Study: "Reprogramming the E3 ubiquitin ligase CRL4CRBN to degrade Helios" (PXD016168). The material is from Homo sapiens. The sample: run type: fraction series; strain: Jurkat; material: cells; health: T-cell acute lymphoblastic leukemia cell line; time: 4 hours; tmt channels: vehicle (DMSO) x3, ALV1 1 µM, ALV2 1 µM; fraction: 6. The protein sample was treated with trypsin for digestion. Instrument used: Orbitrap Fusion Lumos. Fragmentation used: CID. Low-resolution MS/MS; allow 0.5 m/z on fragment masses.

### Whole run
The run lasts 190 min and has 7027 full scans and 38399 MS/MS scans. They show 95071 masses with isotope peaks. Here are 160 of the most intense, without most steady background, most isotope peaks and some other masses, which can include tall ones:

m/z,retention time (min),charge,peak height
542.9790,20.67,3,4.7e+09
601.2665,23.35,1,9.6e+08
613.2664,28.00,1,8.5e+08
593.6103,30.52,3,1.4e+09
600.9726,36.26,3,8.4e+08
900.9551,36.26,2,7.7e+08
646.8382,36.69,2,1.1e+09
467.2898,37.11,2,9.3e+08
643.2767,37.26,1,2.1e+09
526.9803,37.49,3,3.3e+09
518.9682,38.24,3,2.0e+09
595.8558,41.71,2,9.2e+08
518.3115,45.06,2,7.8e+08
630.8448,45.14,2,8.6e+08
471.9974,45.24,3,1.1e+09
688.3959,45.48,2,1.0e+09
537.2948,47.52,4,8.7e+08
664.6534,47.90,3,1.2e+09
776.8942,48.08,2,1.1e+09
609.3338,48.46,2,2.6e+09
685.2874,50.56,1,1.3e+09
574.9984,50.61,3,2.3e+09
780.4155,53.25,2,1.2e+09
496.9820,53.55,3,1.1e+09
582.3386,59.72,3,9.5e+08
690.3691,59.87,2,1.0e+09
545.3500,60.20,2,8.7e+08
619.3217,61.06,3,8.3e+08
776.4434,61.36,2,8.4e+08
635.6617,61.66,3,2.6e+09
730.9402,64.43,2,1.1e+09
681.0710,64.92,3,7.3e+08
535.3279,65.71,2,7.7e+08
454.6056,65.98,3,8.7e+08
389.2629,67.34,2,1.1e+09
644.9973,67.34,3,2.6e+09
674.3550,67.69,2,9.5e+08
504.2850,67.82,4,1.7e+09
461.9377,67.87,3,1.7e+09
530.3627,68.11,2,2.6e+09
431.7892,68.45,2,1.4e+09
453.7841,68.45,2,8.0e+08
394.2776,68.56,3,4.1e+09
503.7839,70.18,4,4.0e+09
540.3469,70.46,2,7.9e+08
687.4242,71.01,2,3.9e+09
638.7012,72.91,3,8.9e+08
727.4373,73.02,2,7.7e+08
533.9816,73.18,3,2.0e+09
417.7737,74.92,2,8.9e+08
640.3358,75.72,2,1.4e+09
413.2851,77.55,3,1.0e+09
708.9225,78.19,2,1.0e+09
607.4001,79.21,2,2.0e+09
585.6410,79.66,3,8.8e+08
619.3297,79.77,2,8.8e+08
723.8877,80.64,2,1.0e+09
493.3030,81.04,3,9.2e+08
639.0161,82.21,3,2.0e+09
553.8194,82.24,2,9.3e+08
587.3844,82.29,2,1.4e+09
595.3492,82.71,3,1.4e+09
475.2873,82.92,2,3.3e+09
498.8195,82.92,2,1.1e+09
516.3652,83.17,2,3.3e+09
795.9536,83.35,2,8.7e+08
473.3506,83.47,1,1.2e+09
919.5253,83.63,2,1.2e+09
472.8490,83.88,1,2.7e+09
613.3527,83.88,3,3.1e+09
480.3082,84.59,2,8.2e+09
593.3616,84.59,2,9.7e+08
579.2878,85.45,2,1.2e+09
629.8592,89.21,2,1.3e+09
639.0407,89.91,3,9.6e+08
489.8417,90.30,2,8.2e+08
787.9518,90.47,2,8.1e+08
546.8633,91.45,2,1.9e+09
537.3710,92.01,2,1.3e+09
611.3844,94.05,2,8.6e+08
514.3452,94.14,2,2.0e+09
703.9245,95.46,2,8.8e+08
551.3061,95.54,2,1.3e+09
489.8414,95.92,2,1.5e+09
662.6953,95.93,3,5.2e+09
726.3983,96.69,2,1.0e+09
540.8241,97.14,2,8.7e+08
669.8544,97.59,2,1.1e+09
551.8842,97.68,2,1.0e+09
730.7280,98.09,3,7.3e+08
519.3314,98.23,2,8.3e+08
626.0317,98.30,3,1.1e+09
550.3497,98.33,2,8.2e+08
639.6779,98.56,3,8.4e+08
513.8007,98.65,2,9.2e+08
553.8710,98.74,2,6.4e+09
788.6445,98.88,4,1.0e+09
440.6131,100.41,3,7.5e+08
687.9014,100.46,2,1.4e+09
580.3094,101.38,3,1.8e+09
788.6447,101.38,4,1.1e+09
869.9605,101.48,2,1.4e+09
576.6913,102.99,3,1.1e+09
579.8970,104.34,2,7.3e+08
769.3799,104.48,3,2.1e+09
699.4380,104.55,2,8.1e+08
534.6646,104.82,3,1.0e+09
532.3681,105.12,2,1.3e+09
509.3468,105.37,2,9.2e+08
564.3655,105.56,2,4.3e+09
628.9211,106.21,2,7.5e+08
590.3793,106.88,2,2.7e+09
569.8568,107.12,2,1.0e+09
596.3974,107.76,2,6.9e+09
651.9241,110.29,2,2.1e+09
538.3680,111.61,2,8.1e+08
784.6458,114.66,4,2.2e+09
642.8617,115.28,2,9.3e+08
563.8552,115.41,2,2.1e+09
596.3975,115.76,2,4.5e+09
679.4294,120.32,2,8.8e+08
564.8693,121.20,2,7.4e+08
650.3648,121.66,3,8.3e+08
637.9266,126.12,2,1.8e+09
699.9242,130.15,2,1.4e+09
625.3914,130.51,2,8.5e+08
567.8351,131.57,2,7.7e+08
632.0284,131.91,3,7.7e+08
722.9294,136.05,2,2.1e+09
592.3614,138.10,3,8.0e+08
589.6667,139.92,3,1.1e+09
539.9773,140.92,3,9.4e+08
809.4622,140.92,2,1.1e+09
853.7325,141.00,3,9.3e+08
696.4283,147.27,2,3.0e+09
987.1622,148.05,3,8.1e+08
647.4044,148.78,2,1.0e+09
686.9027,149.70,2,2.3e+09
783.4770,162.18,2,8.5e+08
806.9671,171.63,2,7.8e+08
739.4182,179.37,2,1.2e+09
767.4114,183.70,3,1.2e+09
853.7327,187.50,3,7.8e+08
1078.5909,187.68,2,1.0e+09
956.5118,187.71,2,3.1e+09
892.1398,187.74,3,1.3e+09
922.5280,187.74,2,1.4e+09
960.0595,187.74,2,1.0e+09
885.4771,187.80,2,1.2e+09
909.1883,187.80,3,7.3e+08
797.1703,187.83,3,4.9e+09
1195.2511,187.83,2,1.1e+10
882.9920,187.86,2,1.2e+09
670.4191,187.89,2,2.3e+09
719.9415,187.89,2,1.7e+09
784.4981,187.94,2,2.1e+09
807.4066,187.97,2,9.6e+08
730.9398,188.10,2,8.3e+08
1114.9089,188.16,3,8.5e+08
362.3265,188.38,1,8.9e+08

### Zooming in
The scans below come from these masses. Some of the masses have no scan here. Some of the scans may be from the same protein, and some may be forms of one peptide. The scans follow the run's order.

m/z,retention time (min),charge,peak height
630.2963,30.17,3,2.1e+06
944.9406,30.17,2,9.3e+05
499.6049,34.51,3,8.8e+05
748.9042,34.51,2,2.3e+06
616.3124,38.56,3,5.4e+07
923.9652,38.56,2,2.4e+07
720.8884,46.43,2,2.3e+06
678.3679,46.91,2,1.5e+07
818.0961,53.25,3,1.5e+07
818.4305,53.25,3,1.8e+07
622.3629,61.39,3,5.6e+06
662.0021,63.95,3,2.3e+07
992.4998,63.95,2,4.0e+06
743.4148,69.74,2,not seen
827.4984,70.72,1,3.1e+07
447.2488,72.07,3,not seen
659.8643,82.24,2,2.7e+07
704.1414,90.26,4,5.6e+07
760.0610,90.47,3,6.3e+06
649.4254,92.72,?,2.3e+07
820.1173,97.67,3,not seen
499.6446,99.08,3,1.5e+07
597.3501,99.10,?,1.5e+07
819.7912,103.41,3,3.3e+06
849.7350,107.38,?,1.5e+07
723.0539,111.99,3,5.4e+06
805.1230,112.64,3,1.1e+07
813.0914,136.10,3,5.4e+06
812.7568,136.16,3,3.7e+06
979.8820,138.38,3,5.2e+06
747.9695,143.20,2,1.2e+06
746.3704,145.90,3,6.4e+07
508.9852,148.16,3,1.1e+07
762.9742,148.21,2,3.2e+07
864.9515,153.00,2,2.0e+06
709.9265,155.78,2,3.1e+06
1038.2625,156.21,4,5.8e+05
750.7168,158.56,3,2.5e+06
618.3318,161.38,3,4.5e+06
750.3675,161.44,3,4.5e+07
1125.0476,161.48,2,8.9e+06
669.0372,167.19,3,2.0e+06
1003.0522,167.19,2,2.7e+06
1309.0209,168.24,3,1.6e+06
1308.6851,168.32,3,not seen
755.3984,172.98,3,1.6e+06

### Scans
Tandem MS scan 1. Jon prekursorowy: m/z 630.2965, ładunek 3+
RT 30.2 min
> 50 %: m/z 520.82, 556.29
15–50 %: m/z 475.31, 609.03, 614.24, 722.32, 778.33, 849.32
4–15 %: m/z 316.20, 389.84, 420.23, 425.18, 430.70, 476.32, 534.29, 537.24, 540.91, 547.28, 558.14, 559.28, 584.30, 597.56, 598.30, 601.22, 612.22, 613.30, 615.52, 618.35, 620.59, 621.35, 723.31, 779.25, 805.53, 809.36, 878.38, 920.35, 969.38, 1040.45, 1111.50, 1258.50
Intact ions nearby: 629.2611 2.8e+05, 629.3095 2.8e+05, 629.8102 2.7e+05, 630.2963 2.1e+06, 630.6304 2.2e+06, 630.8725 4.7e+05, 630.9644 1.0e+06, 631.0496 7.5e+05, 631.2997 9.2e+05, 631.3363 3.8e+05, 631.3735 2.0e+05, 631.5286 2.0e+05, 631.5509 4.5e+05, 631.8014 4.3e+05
Shortlist:
  (+229.16)-DTLYSC(+57.02)AAM(+15.99)PNSASR - 99%
From: Dedicator of cytokinesis protein 11 (DOCK11, Q5JSL3)
Assignments: [(420.23, "y4+"), (534.29, "y5+"), (778.33, "y7+"), (389.84, "y7++"), (849.32, "y8+"), (425.18, "y8++"), (920.35, "y9+"), (540.91, "y10++"), (584.30, "y11++"), (559.28, "b3+"), (809.36, "b5+"), (969.38, "b6+"), (1040.45, "b7+"), (520.82, "b7++"), (1111.50, "b8+"), (556.29, "b8++"), (1258.50, "b9+"), (613.30, "y6-H2O+"), (614.24, "y6-NH3+"), (547.28, "b8-H2O++"), (805.53, "b13-H2O++"), (316.20, "y6++ or y3-NH3+"), (722.32, "b4+ or y13++"), (779.25, "y7+ 13C")]

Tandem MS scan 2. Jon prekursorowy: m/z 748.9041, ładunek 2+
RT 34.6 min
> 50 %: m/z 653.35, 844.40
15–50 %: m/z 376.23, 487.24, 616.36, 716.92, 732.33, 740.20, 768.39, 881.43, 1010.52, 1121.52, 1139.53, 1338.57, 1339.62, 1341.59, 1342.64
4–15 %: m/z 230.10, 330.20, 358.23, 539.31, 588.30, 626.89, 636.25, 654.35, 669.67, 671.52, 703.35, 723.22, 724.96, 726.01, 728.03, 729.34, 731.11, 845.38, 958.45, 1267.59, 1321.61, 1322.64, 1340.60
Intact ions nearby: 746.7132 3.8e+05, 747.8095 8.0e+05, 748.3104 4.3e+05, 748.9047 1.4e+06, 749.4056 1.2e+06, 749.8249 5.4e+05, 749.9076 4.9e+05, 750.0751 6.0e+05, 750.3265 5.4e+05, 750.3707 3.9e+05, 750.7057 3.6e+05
Shortlist:
  (+229.16)-QEEIDNYK(+229.16) - 99%
From: ELKS/Rab6-interacting/CAST family member 1 (ERC1, Q8IUD2)
Assignments: [(376.23, "y1+"), (539.31, "y2+"), (653.35, "y3+"), (768.39, "y4+"), (881.43, "y5+"), (1010.52, "y6+"), (1139.53, "y7+"), (358.23, "b1+"), (487.24, "b2+"), (616.36, "b3+"), (729.34, "b4+"), (844.40, "b5+"), (958.45, "b6+"), (1121.52, "b7+"), (636.25, "y3-NH3+"), (330.20, "a1+"), (588.30, "a3+"), (740.20, "precursor-H2O++"), (654.35, "y3+ 13C"), (845.38, "b5+ 13C")]

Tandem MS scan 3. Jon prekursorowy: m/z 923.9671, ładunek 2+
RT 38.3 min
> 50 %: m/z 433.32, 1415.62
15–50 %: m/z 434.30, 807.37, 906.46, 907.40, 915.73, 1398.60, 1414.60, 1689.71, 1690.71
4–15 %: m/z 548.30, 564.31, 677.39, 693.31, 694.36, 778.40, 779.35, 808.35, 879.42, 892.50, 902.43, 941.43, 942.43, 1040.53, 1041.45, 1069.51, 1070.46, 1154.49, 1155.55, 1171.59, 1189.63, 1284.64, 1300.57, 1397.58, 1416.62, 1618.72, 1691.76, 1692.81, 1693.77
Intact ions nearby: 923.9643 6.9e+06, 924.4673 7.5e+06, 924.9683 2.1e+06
Shortlist:
  (+229.16)-GYNENVYTEDGK(+229.16) - 99%
From: Mediator of RNA polymerase II transcription subunit 27 (MED27, Q6P2C8)
Assignments: [(433.32, "y2+"), (548.30, "y3+"), (677.39, "y4+"), (778.40, "y5+"), (941.43, "y6+"), (1040.53, "y7+"), (1154.49, "y8+"), (564.31, "b3+"), (693.31, "b4+"), (807.37, "b5+"), (906.46, "b6+"), (1069.51, "b7+"), (1414.60, "b10+"), (1041.45, "a7+"), (1397.58, "y10+ or b10-NH3+"), (434.30, "y2+ 13C"), (694.36, "b4+ 13C")]

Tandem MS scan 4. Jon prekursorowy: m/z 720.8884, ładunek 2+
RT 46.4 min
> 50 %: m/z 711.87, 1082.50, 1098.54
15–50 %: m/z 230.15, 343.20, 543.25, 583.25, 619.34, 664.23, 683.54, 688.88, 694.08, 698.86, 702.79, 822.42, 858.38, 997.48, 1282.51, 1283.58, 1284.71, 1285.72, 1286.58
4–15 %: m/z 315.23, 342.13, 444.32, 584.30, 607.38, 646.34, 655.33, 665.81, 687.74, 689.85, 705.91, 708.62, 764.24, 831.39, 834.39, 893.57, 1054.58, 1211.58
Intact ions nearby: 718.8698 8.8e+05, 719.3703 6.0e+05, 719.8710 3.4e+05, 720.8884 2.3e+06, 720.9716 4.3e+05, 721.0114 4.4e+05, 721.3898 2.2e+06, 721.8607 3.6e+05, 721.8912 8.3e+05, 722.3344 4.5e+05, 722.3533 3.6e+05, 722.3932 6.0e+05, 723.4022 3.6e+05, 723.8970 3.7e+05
Shortlist:
  (+229.16)-ITYTNPYPSR - 99%
From: Nephrocystin-4 (NPHP4, O75161)
Assignments: [(619.34, "y5+"), (834.39, "y7+"), (997.48, "y8+"), (1098.54, "y9+"), (343.20, "b1+"), (444.32, "b2+"), (607.38, "b3+"), (822.42, "b5+"), (1082.50, "b7+"), (342.13, "y3-NH3+"), (315.23, "a1+"), (1054.58, "a7+"), (711.87, "precursor-H2O++")]

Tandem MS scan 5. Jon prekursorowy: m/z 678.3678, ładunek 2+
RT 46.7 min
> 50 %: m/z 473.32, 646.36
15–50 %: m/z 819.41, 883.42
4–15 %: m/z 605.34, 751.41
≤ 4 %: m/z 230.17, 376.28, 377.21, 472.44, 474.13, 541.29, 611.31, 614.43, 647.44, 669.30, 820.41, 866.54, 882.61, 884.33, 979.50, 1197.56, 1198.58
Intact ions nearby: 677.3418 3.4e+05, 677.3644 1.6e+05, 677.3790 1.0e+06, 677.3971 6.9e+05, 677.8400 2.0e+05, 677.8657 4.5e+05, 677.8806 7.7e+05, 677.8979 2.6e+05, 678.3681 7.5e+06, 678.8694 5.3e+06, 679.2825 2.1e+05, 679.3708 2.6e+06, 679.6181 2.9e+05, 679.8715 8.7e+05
Shortlist:
  (+229.16)-M(+15.99)LDYDPK(+229.16) - 99%
From: Dual specificity tyrosine-phosphorylation-regulated kinase 1A (DYRK1A, Q13627)
Assignments: [(376.28, "y1+"), (473.32, "y2+"), (751.41, "y4+"), (605.34, "b3+"), (883.42, "b5+"), (669.30, "precursor-H2O++"), (474.13, "y2+ 13C"), (884.33, "b5+ 13C")]

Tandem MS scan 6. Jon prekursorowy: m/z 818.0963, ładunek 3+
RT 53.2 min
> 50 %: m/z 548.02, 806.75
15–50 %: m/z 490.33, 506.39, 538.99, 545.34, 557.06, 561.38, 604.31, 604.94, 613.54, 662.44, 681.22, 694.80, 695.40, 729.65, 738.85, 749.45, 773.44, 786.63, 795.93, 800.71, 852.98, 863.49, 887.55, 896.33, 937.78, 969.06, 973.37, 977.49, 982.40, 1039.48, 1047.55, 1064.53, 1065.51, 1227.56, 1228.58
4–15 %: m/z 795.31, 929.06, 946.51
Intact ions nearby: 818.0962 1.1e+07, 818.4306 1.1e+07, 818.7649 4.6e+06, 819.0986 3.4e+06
Shortlist:
  (+229.16)-SLDVEHTTLYSNNSTANK(+229.16) - 99%
From: KAT8 regulatory NSL complex subunit 1 (KANSL1, Q7Z3B3)
Assignments: [(490.33, "y2+"), (561.38, "y3+"), (662.44, "y4+"), (749.45, "y5+"), (863.49, "y6+"), (977.49, "y7+"), (1064.53, "y8+"), (1227.56, "y9+"), (545.34, "b3+"), (773.44, "b5+"), (506.39, "b7++"), (557.06, "b8++"), (613.54, "b9++"), (694.80, "b10++"), (738.85, "b11++"), (795.31, "b12++"), (896.33, "b14++"), (946.51, "b15++"), (982.40, "b16++"), (1039.48, "b17++"), (1047.55, "y8-NH3+"), (786.63, "b12-H2O++"), (1065.51, "y8+ 13C")]

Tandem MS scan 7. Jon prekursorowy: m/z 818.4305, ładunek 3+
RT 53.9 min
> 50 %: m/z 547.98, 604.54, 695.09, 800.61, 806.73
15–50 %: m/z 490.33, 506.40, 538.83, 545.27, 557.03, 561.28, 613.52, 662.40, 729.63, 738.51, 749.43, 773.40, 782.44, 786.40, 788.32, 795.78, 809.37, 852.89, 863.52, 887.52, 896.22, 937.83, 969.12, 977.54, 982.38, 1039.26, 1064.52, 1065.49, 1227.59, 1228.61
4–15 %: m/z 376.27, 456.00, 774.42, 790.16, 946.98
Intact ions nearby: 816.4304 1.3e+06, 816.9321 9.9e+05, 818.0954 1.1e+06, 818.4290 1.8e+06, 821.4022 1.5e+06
Shortlist:
  (+229.16)-SLDVEHTTLYSNNSTANK(+229.16) selected as M+1 - 98%
From: KAT8 regulatory NSL complex subunit 1 (KANSL1, Q7Z3B3)
Assignments: [(376.27, "y1+"), (490.33, "y2+"), (561.28, "y3+"), (662.40, "y4+"), (749.43, "y5+"), (863.52, "y6+"), (977.54, "y7+"), (1064.52, "y8+"), (1227.59, "y9+"), (545.27, "b3+"), (773.40, "b5+"), (456.00, "b6++"), (506.40, "b7++"), (557.03, "b8++"), (613.52, "b9++"), (695.09, "b10++"), (738.51, "b11++"), (795.78, "b12++"), (852.89, "b13++"), (896.22, "b14++"), (982.38, "b16++"), (1039.26, "b17++"), (604.54, "b9-H2O++"), (786.40, "b12-H2O++"), (1065.49, "y8+ 13C"), (1228.61, "y9+ 13C")]

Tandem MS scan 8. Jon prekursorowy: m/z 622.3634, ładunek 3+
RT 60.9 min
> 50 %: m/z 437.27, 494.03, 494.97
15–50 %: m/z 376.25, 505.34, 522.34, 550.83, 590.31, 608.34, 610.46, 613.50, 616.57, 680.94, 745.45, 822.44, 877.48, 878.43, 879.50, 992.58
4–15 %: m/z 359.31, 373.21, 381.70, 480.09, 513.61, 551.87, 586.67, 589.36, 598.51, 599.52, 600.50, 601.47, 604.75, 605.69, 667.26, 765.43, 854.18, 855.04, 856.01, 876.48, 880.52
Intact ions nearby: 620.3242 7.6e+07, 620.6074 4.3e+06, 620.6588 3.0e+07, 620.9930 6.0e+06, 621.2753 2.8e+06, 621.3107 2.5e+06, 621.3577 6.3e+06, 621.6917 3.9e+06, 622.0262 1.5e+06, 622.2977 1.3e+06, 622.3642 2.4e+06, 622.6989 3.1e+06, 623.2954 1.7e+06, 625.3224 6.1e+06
Shortlist:
  (+229.16)-HIQHQLGGFLEK(+229.16) - 99%
From: KAT8 regulatory NSL complex subunit 1 (KANSL1, Q7Z3B3)
Assignments: [(376.25, "y1+"), (505.34, "y2+"), (765.43, "y4+"), (822.44, "y5+"), (879.50, "y6+"), (992.58, "y7+"), (608.34, "b3+"), (373.21, "b4++"), (437.27, "b5++"), (494.03, "b6++"), (522.34, "b7++"), (550.83, "b8++"), (680.94, "b10++"), (359.31, "y1-NH3+"), (590.31, "b3-H2O+"), (745.45, "b4+ or b11++"), (616.57, "precursor-H2O+++"), (880.52, "y6+ 13C")]

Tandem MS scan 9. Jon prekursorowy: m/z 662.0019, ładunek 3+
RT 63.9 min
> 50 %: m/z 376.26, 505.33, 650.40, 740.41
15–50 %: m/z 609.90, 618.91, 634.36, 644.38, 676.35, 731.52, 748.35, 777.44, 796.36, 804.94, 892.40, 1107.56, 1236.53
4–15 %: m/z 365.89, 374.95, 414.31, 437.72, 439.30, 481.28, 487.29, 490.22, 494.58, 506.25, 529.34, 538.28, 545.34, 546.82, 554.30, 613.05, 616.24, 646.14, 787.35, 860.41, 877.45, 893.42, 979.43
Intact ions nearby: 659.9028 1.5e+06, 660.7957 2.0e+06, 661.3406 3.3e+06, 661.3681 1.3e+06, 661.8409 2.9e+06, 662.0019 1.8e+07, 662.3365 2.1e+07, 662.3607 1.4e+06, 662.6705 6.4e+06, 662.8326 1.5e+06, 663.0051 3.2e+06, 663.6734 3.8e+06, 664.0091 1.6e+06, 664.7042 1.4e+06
Shortlist:
  (+229.16)-ALDFTDSQENEEK(+229.16) - 99%
From: Ubiquitin carboxyl-terminal hydrolase 1 (USP1, O94782)
Assignments: [(376.26, "y1+"), (505.33, "y2+"), (634.36, "y3+"), (748.35, "y4+"), (374.95, "y4++"), (877.45, "y5+"), (439.30, "y5++"), (546.82, "y7++"), (414.31, "b2+"), (529.34, "b3+"), (676.35, "b4+"), (777.44, "b5+"), (892.40, "b6+"), (979.43, "b7+"), (490.22, "b7++"), (1107.56, "b8+"), (554.30, "b8++"), (1236.53, "b9+"), (618.91, "b9++"), (740.41, "b11++"), (804.94, "b12++"), (487.29, "y2-H2O+"), (860.41, "y5-NH3+"), (437.72, "b6-H2O++"), (481.28, "b7-H2O++"), (545.34, "b8-H2O++"), (609.90, "b9-H2O++"), (731.52, "b11-H2O++"), (796.36, "b12-H2O++ or b12-NH3++"), (506.25, "y2+ 13C"), (893.42, "b6+ 13C")]

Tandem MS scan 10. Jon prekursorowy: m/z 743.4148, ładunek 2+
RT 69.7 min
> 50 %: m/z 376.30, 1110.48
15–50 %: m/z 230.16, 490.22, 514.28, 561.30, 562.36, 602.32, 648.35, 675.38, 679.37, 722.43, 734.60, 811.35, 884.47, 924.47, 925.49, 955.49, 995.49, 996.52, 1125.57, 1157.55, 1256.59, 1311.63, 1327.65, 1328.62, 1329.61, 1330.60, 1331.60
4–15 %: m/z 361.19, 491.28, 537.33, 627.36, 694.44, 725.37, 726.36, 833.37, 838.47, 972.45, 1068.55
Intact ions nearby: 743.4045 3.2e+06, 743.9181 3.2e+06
Shortlist:
  (+229.16)-VGQLQEALNER - 99%
From: Leucine-rich repeat-containing protein 45 (LRRC45, Q96CN5)
Assignments: [(602.32, "y5+"), (972.45, "y8+"), (1157.55, "y10+"), (514.28, "b3+"), (627.36, "b4+"), (884.47, "b6+"), (955.49, "b7+"), (1068.55, "b8+"), (1311.63, "b10+"), (734.60, "precursor-H2O++")]

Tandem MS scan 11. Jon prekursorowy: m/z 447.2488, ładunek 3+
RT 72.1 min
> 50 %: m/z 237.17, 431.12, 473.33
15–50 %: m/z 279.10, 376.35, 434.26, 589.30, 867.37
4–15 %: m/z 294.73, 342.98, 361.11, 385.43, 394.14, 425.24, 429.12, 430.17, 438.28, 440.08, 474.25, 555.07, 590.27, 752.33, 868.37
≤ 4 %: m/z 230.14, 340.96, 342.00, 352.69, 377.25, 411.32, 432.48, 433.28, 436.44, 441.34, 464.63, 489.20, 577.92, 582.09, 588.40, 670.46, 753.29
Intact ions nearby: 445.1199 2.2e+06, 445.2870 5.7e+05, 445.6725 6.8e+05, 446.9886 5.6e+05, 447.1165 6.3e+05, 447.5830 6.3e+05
Relative to scan 5, the neutral mass is about 16.00 Da lighter. Shared peaks include that scan's y2+. Moved by the same mass: scan 5's b3+ to 589.30, b5+ to 867.37.
Shortlist:
  (+229.16)-MLDYDPK(+229.16) - 99%
From: Dual specificity tyrosine-phosphorylation-regulated kinase 1A (DYRK1A, Q13627)
Assignments: [(473.33, "y2+"), (237.17, "y2++"), (588.40, "y3+"), (294.73, "y3++"), (361.11, "b1+"), (589.30, "b3+"), (752.33, "b4+"), (867.37, "b5+"), (376.35, "y4++ or y1+"), (590.27, "b3+ 13C"), (753.29, "b4+ 13C"), (868.37, "b5+ 13C")]

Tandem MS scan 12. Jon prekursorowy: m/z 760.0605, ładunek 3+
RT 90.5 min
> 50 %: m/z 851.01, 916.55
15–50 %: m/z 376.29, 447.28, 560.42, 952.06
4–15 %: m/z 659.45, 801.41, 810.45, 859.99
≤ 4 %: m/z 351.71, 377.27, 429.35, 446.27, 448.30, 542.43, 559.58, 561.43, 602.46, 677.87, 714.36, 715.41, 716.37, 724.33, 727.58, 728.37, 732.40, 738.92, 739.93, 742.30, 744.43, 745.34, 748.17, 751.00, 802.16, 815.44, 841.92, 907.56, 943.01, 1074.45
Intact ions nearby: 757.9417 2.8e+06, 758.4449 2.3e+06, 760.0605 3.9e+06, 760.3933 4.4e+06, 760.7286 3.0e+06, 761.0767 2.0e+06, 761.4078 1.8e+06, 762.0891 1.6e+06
Shortlist:
  (+229.16)-NSPADTC(+57.02)VEEDATVLAK(+229.16) - 90%
From: Serine-rich coiled-coil domain-containing protein 2 (CCSER2, Q9H7U1)
Assignments: [(376.29, "y1+"), (447.28, "y2+"), (560.42, "y3+"), (659.45, "y4+"), (1074.45, "b8+"), (724.33, "b11++"), (810.45, "b13++"), (859.99, "b14++"), (916.55, "b15++"), (952.06, "b16++"), (542.43, "y3-H2O+"), (801.41, "b13-H2O++"), (851.01, "b14-H2O++"), (907.56, "b15-H2O++"), (377.27, "y1+ 13C"), (448.30, "y2+ 13C"), (561.43, "y3+ 13C")]

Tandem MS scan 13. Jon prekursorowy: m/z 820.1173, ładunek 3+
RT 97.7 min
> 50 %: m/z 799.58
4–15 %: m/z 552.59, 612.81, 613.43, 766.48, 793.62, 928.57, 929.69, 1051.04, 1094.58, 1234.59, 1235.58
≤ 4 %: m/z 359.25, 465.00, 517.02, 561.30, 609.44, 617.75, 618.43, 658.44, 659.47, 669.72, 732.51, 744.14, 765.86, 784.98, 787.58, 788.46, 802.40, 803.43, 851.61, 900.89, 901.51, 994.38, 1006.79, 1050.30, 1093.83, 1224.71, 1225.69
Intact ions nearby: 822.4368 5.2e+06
Shortlist:
  (+229.16)-TMNTSGQTALPQAPVN(+0.98)GLAK(+229.16) - 50%
From: KAT8 regulatory NSL complex subunit 1 (KANSL1, Q7Z3B3), if the peptide is right
Assignments: [(928.57, "y7+"), (1224.71, "y10+"), (612.81, "y10++"), (1234.59, "b10+"), (765.86, "b13++")]

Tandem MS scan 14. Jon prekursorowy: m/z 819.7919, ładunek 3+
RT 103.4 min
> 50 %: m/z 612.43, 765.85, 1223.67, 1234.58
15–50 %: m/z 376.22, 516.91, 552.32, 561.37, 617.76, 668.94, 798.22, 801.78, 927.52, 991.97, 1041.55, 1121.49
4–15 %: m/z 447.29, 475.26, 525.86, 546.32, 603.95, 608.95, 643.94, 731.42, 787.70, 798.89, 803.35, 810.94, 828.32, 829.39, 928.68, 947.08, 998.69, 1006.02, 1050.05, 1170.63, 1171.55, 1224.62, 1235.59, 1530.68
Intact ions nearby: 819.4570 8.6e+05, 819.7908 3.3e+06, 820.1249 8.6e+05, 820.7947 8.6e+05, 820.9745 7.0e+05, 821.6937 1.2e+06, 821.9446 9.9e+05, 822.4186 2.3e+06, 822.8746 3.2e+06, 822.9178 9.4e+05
Shortlist:
  (+229.16)-TMNTSGQTALPQAPVNGLAK(+229.16) - 90%
From: KAT8 regulatory NSL complex subunit 1 (KANSL1, Q7Z3B3)
Assignments: [(376.22, "y1+"), (447.29, "y2+"), (731.42, "y5+"), (927.52, "y7+"), (1223.67, "y10+"), (612.43, "y10++"), (668.94, "y11++"), (475.26, "b7++"), (525.86, "b8++"), (1121.49, "b9+"), (561.37, "b9++"), (1234.58, "b10+"), (617.76, "b10++"), (1530.68, "b13+"), (765.85, "b13++"), (1006.02, "b18++"), (1041.55, "b19++"), (803.35, "b6-H2O+"), (608.95, "b10-H2O++"), (998.69, "y18++ or y8+"), (928.68, "y7+ 13C"), (1224.62, "y10+ 13C"), (1235.59, "b10+ 13C")]

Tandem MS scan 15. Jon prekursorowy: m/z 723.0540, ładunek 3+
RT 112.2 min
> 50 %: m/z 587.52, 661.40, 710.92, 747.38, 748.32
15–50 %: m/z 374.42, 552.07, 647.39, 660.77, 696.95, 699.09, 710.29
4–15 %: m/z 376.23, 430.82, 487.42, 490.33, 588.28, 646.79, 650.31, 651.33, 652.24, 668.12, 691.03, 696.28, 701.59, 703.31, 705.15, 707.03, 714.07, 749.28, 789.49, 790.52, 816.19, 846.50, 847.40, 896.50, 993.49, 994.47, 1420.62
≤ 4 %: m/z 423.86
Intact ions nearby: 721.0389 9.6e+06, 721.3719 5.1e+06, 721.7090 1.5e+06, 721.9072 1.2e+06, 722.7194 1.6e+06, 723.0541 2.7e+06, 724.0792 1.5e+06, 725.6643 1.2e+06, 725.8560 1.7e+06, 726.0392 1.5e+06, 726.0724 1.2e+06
Shortlist:
  (+229.16)-SGVYSHLEAFVPC(+57.02)NK(+229.16) selected as M+1 - 99%
From: Ubinuclein-2 (UBN2, Q6ZU65)
Assignments: [(376.23, "y1+"), (490.33, "y2+"), (650.31, "y3+"), (747.38, "y4+"), (846.50, "y5+"), (423.86, "y5++"), (993.49, "y6+"), (430.82, "b6++"), (487.42, "b7++"), (552.07, "b8++"), (587.52, "b9++"), (660.77, "b10++"), (710.29, "b11++"), (701.59, "b11-H2O++"), (374.42, "b2+ or y4++"), (748.32, "y4+ 13C")]

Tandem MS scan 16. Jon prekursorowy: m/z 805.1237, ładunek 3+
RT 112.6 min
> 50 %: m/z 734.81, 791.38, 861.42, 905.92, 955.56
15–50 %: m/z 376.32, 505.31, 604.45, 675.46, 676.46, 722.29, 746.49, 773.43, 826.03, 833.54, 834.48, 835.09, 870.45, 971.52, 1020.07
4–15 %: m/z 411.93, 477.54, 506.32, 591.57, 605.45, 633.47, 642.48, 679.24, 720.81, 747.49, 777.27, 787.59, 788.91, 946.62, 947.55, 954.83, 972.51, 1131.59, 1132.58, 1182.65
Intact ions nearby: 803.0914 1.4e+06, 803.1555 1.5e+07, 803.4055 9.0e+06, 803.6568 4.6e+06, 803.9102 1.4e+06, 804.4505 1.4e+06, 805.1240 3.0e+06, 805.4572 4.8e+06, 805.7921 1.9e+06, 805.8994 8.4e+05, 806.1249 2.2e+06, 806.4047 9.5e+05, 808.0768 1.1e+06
Shortlist:
  (+229.16)-ALHTSTMPITGQLSAAVEK(+229.16) - 99%
From: Methyl-CpG-binding domain protein 3 (MBD3, O95983)
Assignments: [(376.32, "y1+"), (505.31, "y2+"), (604.45, "y3+"), (675.46, "y4+"), (746.49, "y5+"), (833.54, "y6+"), (946.62, "y7+"), (1131.59, "y9+"), (722.29, "y12++"), (787.59, "y13++"), (971.52, "b7+"), (591.57, "b9++"), (734.81, "b12++"), (791.38, "b13++"), (870.45, "b15++"), (905.92, "b16++"), (954.83, "b17++"), (506.32, "y2+ 13C"), (605.45, "y3+ 13C"), (676.46, "y4+ 13C"), (747.49, "y5+ 13C"), (947.55, "y7+ 13C"), (972.51, "b7+ 13C")]

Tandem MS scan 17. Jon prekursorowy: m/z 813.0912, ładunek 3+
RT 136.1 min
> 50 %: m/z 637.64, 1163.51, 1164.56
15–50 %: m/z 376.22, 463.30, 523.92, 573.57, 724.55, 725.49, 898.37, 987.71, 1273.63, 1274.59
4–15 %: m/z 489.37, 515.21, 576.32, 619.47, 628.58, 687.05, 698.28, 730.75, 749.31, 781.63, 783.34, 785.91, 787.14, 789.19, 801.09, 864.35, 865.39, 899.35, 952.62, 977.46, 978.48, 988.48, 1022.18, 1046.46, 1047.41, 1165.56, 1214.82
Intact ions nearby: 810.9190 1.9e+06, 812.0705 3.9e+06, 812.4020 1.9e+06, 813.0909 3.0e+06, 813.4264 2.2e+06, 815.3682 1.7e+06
Shortlist:
  (+229.16)-EDFQDISVPVQEDELSK(+229.16) selected as M+1 - 99%
From: Ubiquitin carboxyl-terminal hydrolase 1 (USP1, O94782)
Assignments: [(376.22, "y1+"), (463.30, "y2+"), (576.32, "y3+"), (1273.63, "y9+"), (637.64, "y9++"), (687.05, "y10++"), (730.75, "y11++"), (749.31, "b4+"), (864.35, "b5+"), (977.46, "b6+"), (489.37, "b6++"), (1163.51, "b8+"), (987.71, "b15++"), (1046.46, "b7-H2O+"), (573.57, "b8-H2O++"), (1022.18, "b16-H2O++")]

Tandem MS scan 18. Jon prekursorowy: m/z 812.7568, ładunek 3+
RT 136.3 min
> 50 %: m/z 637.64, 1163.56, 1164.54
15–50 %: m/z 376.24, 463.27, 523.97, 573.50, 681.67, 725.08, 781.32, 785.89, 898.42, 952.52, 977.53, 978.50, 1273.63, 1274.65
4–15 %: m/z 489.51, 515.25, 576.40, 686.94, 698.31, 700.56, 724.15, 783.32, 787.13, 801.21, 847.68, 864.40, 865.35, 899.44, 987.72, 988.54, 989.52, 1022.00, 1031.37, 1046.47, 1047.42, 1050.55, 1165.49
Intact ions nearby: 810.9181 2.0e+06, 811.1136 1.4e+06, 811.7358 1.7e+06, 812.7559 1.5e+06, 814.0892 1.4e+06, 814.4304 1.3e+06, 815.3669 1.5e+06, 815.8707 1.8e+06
Shortlist:
  (+229.16)-EDFQDISVPVQEDELSK(+229.16) - 90%
From: Ubiquitin carboxyl-terminal hydrolase 1 (USP1, O94782)
Assignments: [(376.24, "y1+"), (463.27, "y2+"), (576.40, "y3+"), (1273.63, "y9+"), (637.64, "y9++"), (686.94, "y10++"), (864.40, "b5+"), (977.53, "b6+"), (1163.56, "b8+"), (987.72, "b15++"), (1046.47, "b7-H2O+"), (1047.42, "b7-NH3+"), (573.50, "b8-H2O++"), (1022.00, "b16-H2O++")]

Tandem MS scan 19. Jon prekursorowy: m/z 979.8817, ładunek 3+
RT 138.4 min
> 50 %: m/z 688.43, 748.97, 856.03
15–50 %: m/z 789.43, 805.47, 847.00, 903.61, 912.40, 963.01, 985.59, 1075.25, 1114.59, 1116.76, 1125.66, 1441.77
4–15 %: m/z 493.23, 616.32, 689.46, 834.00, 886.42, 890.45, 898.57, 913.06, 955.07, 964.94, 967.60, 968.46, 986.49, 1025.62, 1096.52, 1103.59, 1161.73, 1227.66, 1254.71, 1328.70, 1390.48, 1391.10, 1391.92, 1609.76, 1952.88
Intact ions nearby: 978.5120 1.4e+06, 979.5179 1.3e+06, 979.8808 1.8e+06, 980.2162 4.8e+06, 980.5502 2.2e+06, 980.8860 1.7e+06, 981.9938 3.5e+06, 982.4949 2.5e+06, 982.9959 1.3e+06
Shortlist:
  (+229.16)-AEGENRPIATLDLTLEPVTPSQK(+229.16) - 99%
From: SUMO-interacting motif-containing protein 1 (SIMC1, Q8NDZ2)
Assignments: [(688.43, "y4+"), (789.43, "y5+"), (985.59, "y7+"), (493.23, "y7++"), (1114.59, "y8+"), (1227.66, "y9+"), (1328.70, "y10+"), (1441.77, "y11+"), (1161.73, "y19++"), (1254.71, "y21++"), (616.32, "b4+"), (886.42, "b6+"), (1096.52, "b8+"), (748.97, "b12++"), (1609.76, "b13+"), (805.47, "b13++"), (856.03, "b14++"), (912.40, "b15++"), (1952.88, "b16+"), (1025.62, "b17++"), (1075.25, "b18++"), (1125.66, "b19++"), (967.60, "y7-H2O+"), (847.00, "b14-H2O++"), (903.61, "b15-H2O++"), (1116.76, "b19-H2O++"), (689.46, "y4+ 13C"), (986.49, "y7+ 13C")]

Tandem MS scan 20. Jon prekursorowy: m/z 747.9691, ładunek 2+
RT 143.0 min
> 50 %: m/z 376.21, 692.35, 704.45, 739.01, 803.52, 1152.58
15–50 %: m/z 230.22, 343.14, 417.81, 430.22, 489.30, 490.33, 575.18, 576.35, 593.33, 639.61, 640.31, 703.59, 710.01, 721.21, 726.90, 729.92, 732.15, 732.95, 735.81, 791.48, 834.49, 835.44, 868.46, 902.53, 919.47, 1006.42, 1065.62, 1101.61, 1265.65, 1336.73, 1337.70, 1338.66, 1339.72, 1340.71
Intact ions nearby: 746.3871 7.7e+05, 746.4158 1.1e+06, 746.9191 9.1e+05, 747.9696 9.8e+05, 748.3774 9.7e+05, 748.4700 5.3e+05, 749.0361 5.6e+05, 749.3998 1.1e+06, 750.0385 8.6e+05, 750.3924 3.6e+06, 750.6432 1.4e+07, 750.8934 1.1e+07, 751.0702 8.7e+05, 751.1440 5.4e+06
Shortlist:
  (+229.16)-ISYVVQSLK(+229.16) - 99%
From: Ubiquitin carboxyl-terminal hydrolase 1 (USP1, O94782)
Assignments: [(376.21, "y1+"), (489.30, "y2+"), (576.35, "y3+"), (704.45, "y4+"), (803.52, "y5+"), (902.53, "y6+"), (1065.62, "y7+"), (1152.58, "y8+"), (343.14, "b1+"), (430.22, "b2+"), (593.33, "b3+"), (692.35, "b4+"), (791.48, "b5+"), (919.47, "b6+"), (1006.42, "b7+"), (575.18, "b3-H2O+"), (1101.61, "b8-H2O+"), (739.01, "precursor-H2O++")]

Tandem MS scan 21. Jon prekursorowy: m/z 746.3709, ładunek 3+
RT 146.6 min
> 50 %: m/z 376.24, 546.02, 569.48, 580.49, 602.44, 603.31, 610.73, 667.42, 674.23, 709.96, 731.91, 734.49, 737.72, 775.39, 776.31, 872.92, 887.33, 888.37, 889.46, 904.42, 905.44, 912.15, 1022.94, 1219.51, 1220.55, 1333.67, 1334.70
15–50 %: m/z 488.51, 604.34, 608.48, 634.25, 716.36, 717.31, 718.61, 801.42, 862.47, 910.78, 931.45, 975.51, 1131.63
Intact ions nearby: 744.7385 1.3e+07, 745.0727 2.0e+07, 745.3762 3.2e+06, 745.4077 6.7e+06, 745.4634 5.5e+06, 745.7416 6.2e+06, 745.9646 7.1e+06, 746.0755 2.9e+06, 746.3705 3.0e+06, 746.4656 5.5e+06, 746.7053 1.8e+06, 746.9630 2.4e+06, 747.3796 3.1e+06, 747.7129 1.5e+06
Shortlist:
  (+229.16)-EFQLDLDEIENDNGTVR selected as M+1 - 90%
From: Cytoskeleton-associated protein 5 (CKAP5, Q14008)
Assignments: [(775.39, "y7+"), (904.42, "y8+"), (634.25, "b3+"), (862.47, "b5+"), (975.51, "b6+"), (1219.51, "b8+"), (610.73, "b8++"), (931.45, "b14++"), (905.44, "y8+ 13C")]

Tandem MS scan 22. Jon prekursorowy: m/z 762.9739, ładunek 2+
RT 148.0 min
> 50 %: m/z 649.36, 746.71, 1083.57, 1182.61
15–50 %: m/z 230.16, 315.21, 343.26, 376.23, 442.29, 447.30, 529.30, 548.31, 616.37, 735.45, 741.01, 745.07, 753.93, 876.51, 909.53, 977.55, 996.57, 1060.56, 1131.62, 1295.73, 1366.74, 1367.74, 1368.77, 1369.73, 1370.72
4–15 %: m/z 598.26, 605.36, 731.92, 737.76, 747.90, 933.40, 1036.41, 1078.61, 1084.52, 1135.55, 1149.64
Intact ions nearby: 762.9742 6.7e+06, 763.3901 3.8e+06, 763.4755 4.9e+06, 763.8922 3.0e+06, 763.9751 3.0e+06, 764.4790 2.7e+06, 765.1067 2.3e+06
Shortlist:
  (+229.16)-LVSSFLTTAK(+229.16) - 99%
From: KAT8 regulatory NSL complex subunit 1 (KANSL1, Q7Z3B3)
Assignments: [(376.23, "y1+"), (447.30, "y2+"), (548.31, "y3+"), (649.36, "y4+"), (909.53, "y6+"), (996.57, "y7+"), (1083.57, "y8+"), (1182.61, "y9+"), (343.26, "b1+"), (442.29, "b2+"), (529.30, "b3+"), (616.37, "b4+"), (876.51, "b6+"), (977.55, "b7+"), (1078.61, "b8+"), (1149.64, "b9+"), (598.26, "b4-H2O+"), (1060.56, "b8-H2O+"), (1131.62, "b9-H2O+"), (315.21, "a1+"), (735.45, "a5+"), (753.93, "precursor-H2O++"), (1084.52, "y8+ 13C")]

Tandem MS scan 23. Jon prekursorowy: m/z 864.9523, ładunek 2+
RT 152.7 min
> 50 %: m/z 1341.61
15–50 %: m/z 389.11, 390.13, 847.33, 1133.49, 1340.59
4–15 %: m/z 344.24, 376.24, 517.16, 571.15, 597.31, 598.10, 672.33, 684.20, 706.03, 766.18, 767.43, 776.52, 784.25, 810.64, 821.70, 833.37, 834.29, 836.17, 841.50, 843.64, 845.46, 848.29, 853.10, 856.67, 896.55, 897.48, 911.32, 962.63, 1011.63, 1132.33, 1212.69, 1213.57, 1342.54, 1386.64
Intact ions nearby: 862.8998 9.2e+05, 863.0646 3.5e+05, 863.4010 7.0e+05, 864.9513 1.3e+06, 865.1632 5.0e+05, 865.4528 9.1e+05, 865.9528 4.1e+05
Shortlist:
  (+229.16)-NPGVWLNTTQPLC(+57.02) - 70%
From: Methyl-CpG-binding domain protein 3 (MBD3, O95983), if the peptide is right
Assignments: [(389.11, "y3+"), (517.16, "y4+"), (833.37, "y7+"), (1132.33, "y9+"), (344.24, "b1+"), (597.31, "b4+"), (896.55, "b6+"), (1212.69, "b9+"), (1340.59, "b10+"), (1213.57, "y10-H2O+"), (766.18, "b5-NH3+"), (897.48, "b6+ 13C")]

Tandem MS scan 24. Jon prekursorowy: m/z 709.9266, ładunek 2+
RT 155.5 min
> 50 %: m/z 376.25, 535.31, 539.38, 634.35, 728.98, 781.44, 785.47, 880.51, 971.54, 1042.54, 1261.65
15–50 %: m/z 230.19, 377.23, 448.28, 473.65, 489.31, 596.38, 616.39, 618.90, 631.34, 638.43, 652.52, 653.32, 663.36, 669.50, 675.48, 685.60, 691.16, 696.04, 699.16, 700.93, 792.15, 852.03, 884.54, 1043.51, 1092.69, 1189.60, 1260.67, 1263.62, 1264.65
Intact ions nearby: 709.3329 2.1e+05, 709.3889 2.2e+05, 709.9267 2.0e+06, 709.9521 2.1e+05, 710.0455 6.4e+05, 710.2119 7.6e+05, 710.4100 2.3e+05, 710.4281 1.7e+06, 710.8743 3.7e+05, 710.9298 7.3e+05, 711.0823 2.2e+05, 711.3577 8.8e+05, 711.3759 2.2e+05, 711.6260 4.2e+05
Shortlist:
  (+229.16)-FASVFVYK(+229.16) - 99%
From: Protein-associating with the carboxyl-terminal domain of ezrin (SCYL3, Q8IZE3)
Assignments: [(376.25, "y1+"), (539.38, "y2+"), (638.43, "y3+"), (785.47, "y4+"), (884.54, "y5+"), (971.54, "y6+"), (1042.54, "y7+"), (448.28, "b2+"), (535.31, "b3+"), (634.35, "b4+"), (781.44, "b5+"), (880.51, "b6+"), (616.39, "b4-H2O+"), (700.93, "precursor-H2O++")]

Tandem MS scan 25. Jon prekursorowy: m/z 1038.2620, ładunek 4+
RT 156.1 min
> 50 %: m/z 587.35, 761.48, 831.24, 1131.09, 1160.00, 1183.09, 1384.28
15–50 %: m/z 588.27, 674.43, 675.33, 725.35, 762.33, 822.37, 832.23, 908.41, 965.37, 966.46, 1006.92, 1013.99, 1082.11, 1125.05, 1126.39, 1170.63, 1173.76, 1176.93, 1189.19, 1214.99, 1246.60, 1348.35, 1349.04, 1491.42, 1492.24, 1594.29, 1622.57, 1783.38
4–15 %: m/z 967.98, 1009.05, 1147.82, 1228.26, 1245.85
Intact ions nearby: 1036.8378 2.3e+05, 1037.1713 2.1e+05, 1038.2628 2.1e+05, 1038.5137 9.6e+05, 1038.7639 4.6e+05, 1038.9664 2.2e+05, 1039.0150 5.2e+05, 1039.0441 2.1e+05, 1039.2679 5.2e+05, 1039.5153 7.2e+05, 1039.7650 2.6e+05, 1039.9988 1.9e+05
Shortlist:
  TFGGFASSSFGEQK(+229.16)PTGTFSSGGGSVASQGFGFSSPNK(+229.16) - 90%
From: Nuclear pore complex protein Nup214 (NUP214, P35658)
Assignments: [(587.35, "y3+"), (674.43, "y4+"), (761.48, "y5+"), (908.41, "y6+"), (965.37, "y7+"), (1245.85, "y24++"), (831.24, "b14++"), (1009.05, "b18++"), (1126.39, "b20++"), (1348.35, "b26++"), (1491.42, "b29++"), (1189.19, "b22-H2O++"), (588.27, "y3+ 13C"), (762.33, "y5+ 13C"), (966.46, "y7+ 13C")]

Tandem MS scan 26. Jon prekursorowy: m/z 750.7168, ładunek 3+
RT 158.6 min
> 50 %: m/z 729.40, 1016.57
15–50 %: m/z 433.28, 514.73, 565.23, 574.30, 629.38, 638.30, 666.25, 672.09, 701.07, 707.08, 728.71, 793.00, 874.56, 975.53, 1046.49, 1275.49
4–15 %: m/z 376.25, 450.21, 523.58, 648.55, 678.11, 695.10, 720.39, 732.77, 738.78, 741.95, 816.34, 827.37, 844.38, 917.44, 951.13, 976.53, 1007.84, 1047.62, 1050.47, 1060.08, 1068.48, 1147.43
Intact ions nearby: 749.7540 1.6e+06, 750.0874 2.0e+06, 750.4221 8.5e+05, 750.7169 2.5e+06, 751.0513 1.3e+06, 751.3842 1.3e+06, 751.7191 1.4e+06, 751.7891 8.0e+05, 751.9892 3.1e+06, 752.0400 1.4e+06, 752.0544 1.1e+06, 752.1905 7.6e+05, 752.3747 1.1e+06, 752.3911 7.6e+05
Shortlist:
  (+229.16)-EEEQATETQPIVYGNLSL - 90%
From: a variant or close relative of Clathrin heavy chain 1 (CLTC, Q00610)
Assignments: [(666.25, "y6+"), (975.53, "y9+"), (816.34, "b5+"), (917.44, "b6+"), (1046.49, "b7+"), (1147.43, "b8+"), (574.30, "b8++"), (1275.49, "b9+"), (638.30, "b9++"), (793.00, "b12++"), (874.56, "b13++"), (1016.57, "b16++"), (1060.08, "b17++"), (629.38, "b9-H2O++"), (951.13, "b15-H2O++"), (976.53, "y9+ 13C"), (1047.62, "b7+ 13C")]

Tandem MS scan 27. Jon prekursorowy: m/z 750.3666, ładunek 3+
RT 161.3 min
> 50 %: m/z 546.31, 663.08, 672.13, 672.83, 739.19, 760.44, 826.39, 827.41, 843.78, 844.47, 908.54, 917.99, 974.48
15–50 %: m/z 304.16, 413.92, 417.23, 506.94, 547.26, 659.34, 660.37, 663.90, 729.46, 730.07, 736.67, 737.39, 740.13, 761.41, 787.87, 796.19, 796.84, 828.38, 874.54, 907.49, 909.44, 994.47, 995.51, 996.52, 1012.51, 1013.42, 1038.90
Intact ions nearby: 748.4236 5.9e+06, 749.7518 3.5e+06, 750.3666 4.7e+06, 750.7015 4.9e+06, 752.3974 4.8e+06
Shortlist:
  (+229.16)-PC(+57.02)GPNAWDQSFTLELER - 99%
From: Serine/threonine-protein kinase N1 (PKN1, Q16512)
Assignments: [(304.16, "y2+"), (417.23, "y3+"), (546.31, "y4+"), (659.34, "y5+"), (760.44, "y6+"), (907.49, "y7+"), (994.47, "y8+"), (826.39, "b6+"), (1012.51, "b7+"), (672.13, "b10++"), (737.39, "b5-H2O+"), (796.19, "b12++ or y13-H2O++")]

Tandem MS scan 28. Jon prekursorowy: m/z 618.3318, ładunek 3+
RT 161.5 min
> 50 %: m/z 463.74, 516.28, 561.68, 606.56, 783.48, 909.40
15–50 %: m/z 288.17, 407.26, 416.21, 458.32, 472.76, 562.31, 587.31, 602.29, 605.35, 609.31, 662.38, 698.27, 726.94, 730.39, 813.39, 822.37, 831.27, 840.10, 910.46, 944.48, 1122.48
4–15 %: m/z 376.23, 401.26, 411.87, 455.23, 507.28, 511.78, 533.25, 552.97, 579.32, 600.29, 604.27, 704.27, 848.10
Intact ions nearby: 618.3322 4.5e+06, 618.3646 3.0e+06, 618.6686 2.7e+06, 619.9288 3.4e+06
Shortlist:
  (+229.16)-DGSLQTLSC(+57.02)GFGILR - 99%
From: Nephrocystin-4 (NPHP4, O75161)
Assignments: [(288.17, "y2+"), (401.26, "y3+"), (458.32, "y4+"), (605.35, "y5+"), (662.38, "y6+"), (822.37, "y7+"), (411.87, "y7++"), (909.40, "y8+"), (455.23, "y8++"), (511.78, "y9++"), (562.31, "y10++"), (602.29, "b4+"), (730.39, "b5+"), (416.21, "b6++"), (944.48, "b7+"), (472.76, "b7++"), (516.28, "b8++"), (698.27, "b11++"), (783.48, "b13++"), (840.10, "b14++"), (813.39, "b6-H2O+"), (463.74, "b7-H2O++"), (507.28, "b8-H2O++"), (587.31, "y5-H2O+ or b9-H2O++"), (910.46, "y8+ 13C")]

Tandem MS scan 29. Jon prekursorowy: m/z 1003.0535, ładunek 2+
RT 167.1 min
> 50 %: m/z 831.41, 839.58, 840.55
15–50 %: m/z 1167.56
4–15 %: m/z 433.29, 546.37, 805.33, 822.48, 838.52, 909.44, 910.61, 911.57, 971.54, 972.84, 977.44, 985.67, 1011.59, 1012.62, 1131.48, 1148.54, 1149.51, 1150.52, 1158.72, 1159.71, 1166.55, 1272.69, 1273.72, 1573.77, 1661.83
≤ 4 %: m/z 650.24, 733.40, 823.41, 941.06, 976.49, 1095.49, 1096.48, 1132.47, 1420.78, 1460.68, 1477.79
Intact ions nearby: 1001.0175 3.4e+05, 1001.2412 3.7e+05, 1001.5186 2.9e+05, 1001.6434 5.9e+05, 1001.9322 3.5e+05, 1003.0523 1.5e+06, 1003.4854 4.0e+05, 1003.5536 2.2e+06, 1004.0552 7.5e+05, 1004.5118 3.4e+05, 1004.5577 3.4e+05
Shortlist:
  TSGVPSGFNFTAPPVLGK(+229.16) - 99%
From: Nuclear pore complex protein Nup214 (NUP214, P35658)
Assignments: [(433.29, "y2+"), (546.37, "y3+"), (839.58, "y6+"), (910.61, "y7+"), (1011.59, "y8+"), (1158.72, "y9+"), (1272.69, "y10+"), (831.41, "y14++"), (733.40, "b8+"), (1095.49, "b11+"), (1166.55, "b12+"), (822.48, "y6-NH3+"), (976.49, "b10-H2O+"), (977.44, "b10-NH3+"), (1148.54, "b12-H2O+"), (1149.51, "b12-NH3+"), (823.41, "y6-NH3+ 13C"), (1150.52, "b12-NH3+ 13C")]

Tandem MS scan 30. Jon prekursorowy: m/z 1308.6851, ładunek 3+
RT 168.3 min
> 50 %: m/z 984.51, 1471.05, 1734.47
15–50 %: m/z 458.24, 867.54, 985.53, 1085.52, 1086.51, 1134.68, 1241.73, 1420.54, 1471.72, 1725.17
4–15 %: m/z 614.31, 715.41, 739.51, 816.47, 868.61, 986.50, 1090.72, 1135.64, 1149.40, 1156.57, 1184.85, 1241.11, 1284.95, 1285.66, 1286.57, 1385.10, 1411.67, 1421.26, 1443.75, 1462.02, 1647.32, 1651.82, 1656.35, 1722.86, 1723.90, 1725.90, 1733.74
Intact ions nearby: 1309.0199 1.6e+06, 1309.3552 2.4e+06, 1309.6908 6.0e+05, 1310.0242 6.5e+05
Shortlist:
  (+229.16)-EPVLAQPAVSNSGTAASSTSLVALSAEATPATTGVPDAR - 90%
From: Nuclear pore complex protein Nup214 (NUP214, P35658)
Assignments: [(458.24, "y4+"), (614.31, "y6+"), (715.41, "y7+"), (816.47, "y8+"), (984.51, "y10+"), (1085.52, "y11+"), (1156.57, "y12+"), (1285.66, "y13+"), (1443.75, "y15+"), (739.51, "b5+"), (867.54, "b6+"), (1134.68, "b9+"), (1651.82, "b15+"), (1722.86, "b16+"), (1149.40, "b22++"), (1184.85, "b23++"), (1241.11, "b24++"), (1284.95, "b25++"), (1385.10, "b27++"), (1420.54, "b28++"), (1471.05, "b29++"), (1656.35, "b33++"), (1733.74, "b35++"), (1471.72, "y32-H2O++"), (1725.90, "y37-H2O++"), (1090.72, "b21-H2O++"), (1462.02, "b29-H2O++"), (1725.17, "b35-H2O++"), (1647.32, "b33-H2O++ or b33-NH3++"), (868.61, "b6+ 13C"), (985.53, "y10+ 13C"), (1086.51, "y11+ 13C"), (1135.64, "b9+ 13C"), (1286.57, "y13+ 13C"), (1723.90, "b16+ 13C")]

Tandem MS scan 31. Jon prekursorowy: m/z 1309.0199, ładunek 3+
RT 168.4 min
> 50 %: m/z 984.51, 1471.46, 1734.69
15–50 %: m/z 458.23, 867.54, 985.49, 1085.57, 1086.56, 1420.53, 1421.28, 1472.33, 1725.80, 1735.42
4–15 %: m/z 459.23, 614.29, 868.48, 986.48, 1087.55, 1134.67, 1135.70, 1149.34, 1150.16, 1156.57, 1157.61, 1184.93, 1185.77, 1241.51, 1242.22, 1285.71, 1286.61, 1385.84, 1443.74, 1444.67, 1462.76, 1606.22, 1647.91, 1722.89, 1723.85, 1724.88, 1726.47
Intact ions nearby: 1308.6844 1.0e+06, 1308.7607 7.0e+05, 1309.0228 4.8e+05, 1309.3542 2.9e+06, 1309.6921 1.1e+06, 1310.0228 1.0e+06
Shortlist:
  (+229.16)-EPVLAQPAVSNSGTAASSTSLVALSAEATPATTGVPDAR selected as M+1 - 50%
  (+229.16)-EPVLAQPAVSN(+0.98)SGTAASSTSLVALSAEATPATTGVPDAR - 35%
The 1 Da shift has two readings: isotope or deamidation.
From: Nuclear pore complex protein Nup214 (NUP214, P35658)
Assignments, taking the likeliest candidate: [(458.23, "y4+"), (614.29, "y6+"), (984.51, "y10+"), (1085.57, "y11+"), (1156.57, "y12+"), (1285.71, "y13+"), (1443.74, "y15+"), (1734.69, "y37++"), (867.54, "b6+"), (1134.67, "b9+"), (1722.89, "b16+"), (1149.34, "b22++"), (1184.93, "b23++"), (1241.51, "b24++"), (1420.53, "b28++"), (1462.76, "b13-NH3+"), (459.23, "y4+ 13C"), (868.48, "b6+ 13C"), (985.49, "y10+ 13C"), (1086.56, "y11+ 13C"), (1135.70, "b9+ 13C"), (1286.61, "y13+ 13C")]

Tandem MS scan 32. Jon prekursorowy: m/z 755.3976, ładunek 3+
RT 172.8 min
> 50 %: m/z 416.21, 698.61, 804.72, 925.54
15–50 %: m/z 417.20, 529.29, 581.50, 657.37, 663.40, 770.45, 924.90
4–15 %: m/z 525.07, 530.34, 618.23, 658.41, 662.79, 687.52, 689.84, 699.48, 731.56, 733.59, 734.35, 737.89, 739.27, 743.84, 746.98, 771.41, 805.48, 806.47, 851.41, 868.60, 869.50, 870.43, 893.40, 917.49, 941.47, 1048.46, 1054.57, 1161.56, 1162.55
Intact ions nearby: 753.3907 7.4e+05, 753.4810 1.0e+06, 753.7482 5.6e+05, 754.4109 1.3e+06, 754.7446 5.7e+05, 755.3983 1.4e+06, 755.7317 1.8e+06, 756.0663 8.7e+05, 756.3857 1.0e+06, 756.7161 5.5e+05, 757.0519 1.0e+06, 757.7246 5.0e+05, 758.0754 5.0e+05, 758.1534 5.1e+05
Shortlist:
  (+229.16)-SIGM(+15.99)DPSDIYAVIQIPGSR - 90%
From: Zinc finger CCHC domain-containing protein 3 (ZCCHC3, Q9NUD5)
Assignments: [(416.21, "y4+"), (529.29, "y5+"), (657.37, "y6+"), (770.45, "y7+"), (869.50, "y8+"), (1048.46, "b8+"), (1161.56, "b9+"), (581.50, "b9++"), (662.79, "b10++"), (698.61, "b11++"), (804.72, "b13++"), (868.60, "b14++"), (924.90, "b15++"), (851.41, "y8-H2O+"), (417.20, "y4+ 13C"), (530.34, "y5+ 13C"), (658.41, "y6+ 13C"), (1162.55, "b9+ 13C")]

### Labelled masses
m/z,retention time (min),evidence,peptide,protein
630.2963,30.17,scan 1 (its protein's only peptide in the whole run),(+229.16)-DTLYSC(+57.02)AAM(+15.99)PNSASR,DOCK11 (rests on one peptide)
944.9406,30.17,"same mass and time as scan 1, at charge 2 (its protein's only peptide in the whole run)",(+229.16)-DTLYSC(+57.02)AAM(+15.99)PNSASR,DOCK11 (rests on one peptide)
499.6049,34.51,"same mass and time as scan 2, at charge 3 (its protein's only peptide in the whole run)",(+229.16)-QEEIDNYK(+229.16),ERC1 (rests on one peptide)
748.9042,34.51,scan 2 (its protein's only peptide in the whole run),(+229.16)-QEEIDNYK(+229.16),ERC1 (rests on one peptide)
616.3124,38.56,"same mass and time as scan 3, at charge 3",(+229.16)-GYNENVYTEDGK(+229.16),MED27
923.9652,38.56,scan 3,(+229.16)-GYNENVYTEDGK(+229.16),MED27
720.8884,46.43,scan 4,(+229.16)-ITYTNPYPSR,NPHP4
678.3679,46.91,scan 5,(+229.16)-M(+15.99)LDYDPK(+229.16),DYRK1A
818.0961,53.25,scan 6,(+229.16)-SLDVEHTTLYSNNSTANK(+229.16),KANSL1
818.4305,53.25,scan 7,(+229.16)-SLDVEHTTLYSNNSTANK(+229.16) selected as M+1,KANSL1
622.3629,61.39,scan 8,(+229.16)-HIQHQLGGFLEK(+229.16),KANSL1
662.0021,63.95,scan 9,(+229.16)-ALDFTDSQENEEK(+229.16),USP1
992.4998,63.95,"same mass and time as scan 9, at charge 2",(+229.16)-ALDFTDSQENEEK(+229.16),USP1
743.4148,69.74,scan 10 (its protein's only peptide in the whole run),(+229.16)-VGQLQEALNER,LRRC45 (rests on one peptide)
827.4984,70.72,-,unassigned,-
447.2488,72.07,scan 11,(+229.16)-MLDYDPK(+229.16),DYRK1A
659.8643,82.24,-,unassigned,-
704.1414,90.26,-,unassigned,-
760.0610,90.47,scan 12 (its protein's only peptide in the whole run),(+229.16)-NSPADTC(+57.02)VEEDATVLAK(+229.16),CCSER2 (rests on one peptide)
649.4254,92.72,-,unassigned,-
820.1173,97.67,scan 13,(+229.16)-TMNTSGQTALPQAPVN(+0.98)GLAK(+229.16) (uncertain),"KANSL1, if the peptide is right"
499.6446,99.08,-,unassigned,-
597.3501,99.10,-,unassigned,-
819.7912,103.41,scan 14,(+229.16)-TMNTSGQTALPQAPVNGLAK(+229.16),KANSL1
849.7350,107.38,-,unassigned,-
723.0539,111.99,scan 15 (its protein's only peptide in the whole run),(+229.16)-SGVYSHLEAFVPC(+57.02)NK(+229.16) selected as M+1,UBN2 (rests on one peptide)
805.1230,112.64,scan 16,(+229.16)-ALHTSTMPITGQLSAAVEK(+229.16),MBD3
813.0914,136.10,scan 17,(+229.16)-EDFQDISVPVQEDELSK(+229.16) selected as M+1,USP1
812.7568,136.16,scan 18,(+229.16)-EDFQDISVPVQEDELSK(+229.16),USP1
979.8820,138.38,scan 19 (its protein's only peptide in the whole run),(+229.16)-AEGENRPIATLDLTLEPVTPSQK(+229.16),SIMC1 (rests on one peptide)
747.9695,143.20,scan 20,(+229.16)-ISYVVQSLK(+229.16),USP1
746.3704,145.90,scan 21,(+229.16)-EFQLDLDEIENDNGTVR selected as M+1,CKAP5
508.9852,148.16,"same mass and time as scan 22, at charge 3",(+229.16)-LVSSFLTTAK(+229.16),KANSL1
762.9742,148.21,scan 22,(+229.16)-LVSSFLTTAK(+229.16),KANSL1
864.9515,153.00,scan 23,(+229.16)-NPGVWLNTTQPLC(+57.02) (uncertain),"MBD3, if the peptide is right"
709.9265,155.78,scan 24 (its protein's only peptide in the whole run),(+229.16)-FASVFVYK(+229.16),SCYL3 (rests on one peptide)
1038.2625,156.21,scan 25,TFGGFASSSFGEQK(+229.16)PTGTFSSGGGSVASQGFGFSSPNK(+229.16),NUP214
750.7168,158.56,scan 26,(+229.16)-EEEQATETQPIVYGNLSL,a variant or close relative of CLTC
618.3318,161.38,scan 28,(+229.16)-DGSLQTLSC(+57.02)GFGILR,NPHP4
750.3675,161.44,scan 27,(+229.16)-PC(+57.02)GPNAWDQSFTLELER,PKN1
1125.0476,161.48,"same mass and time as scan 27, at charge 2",(+229.16)-PC(+57.02)GPNAWDQSFTLELER,PKN1
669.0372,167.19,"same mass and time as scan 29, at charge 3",TSGVPSGFNFTAPPVLGK(+229.16),NUP214
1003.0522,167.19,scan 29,TSGVPSGFNFTAPPVLGK(+229.16),NUP214
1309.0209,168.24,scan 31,(+229.16)-EPVLAQPAVSNSGTAASSTSLVALSAEATPATTGVPDAR selected as M+1 (uncertain),NUP214
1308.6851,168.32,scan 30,(+229.16)-EPVLAQPAVSNSGTAASSTSLVALSAEATPATTGVPDAR,NUP214
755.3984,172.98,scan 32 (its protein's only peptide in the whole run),(+229.16)-SIGM(+15.99)DPSDIYAVIQIPGSR,ZCCHC3 (rests on one peptide)

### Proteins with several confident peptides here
- Scans 4 and 28: 2 peptides of Nephrocystin-4 (NPHP4, O75161). These scans cover residues 120-134 and 1350-1359 of its 1426 residues.
- Scans 6, 7, 8, 14 and 22: 4 peptides of KAT8 regulatory NSL complex subunit 1 (KANSL1, Q7Z3B3). These scans cover residues 140-159, 214-231, 316-327 and 726-735 of its 1105 residues. Scan 13 may belong here too.
- Scans 9, 17, 18 and 20: 3 peptides of Ubiquitin carboxyl-terminal hydrolase 1 (USP1, O94782). These scans cover residues 36-48, 451-467 and 733-741 of its 785 residues.
- Scans 25, 29, 30 and 31: 3 peptides of Nuclear pore complex protein Nup214 (NUP214, P35658). These scans cover residues 1365-1382, 1540-1578 and 1929-1966 of its 2090 residues.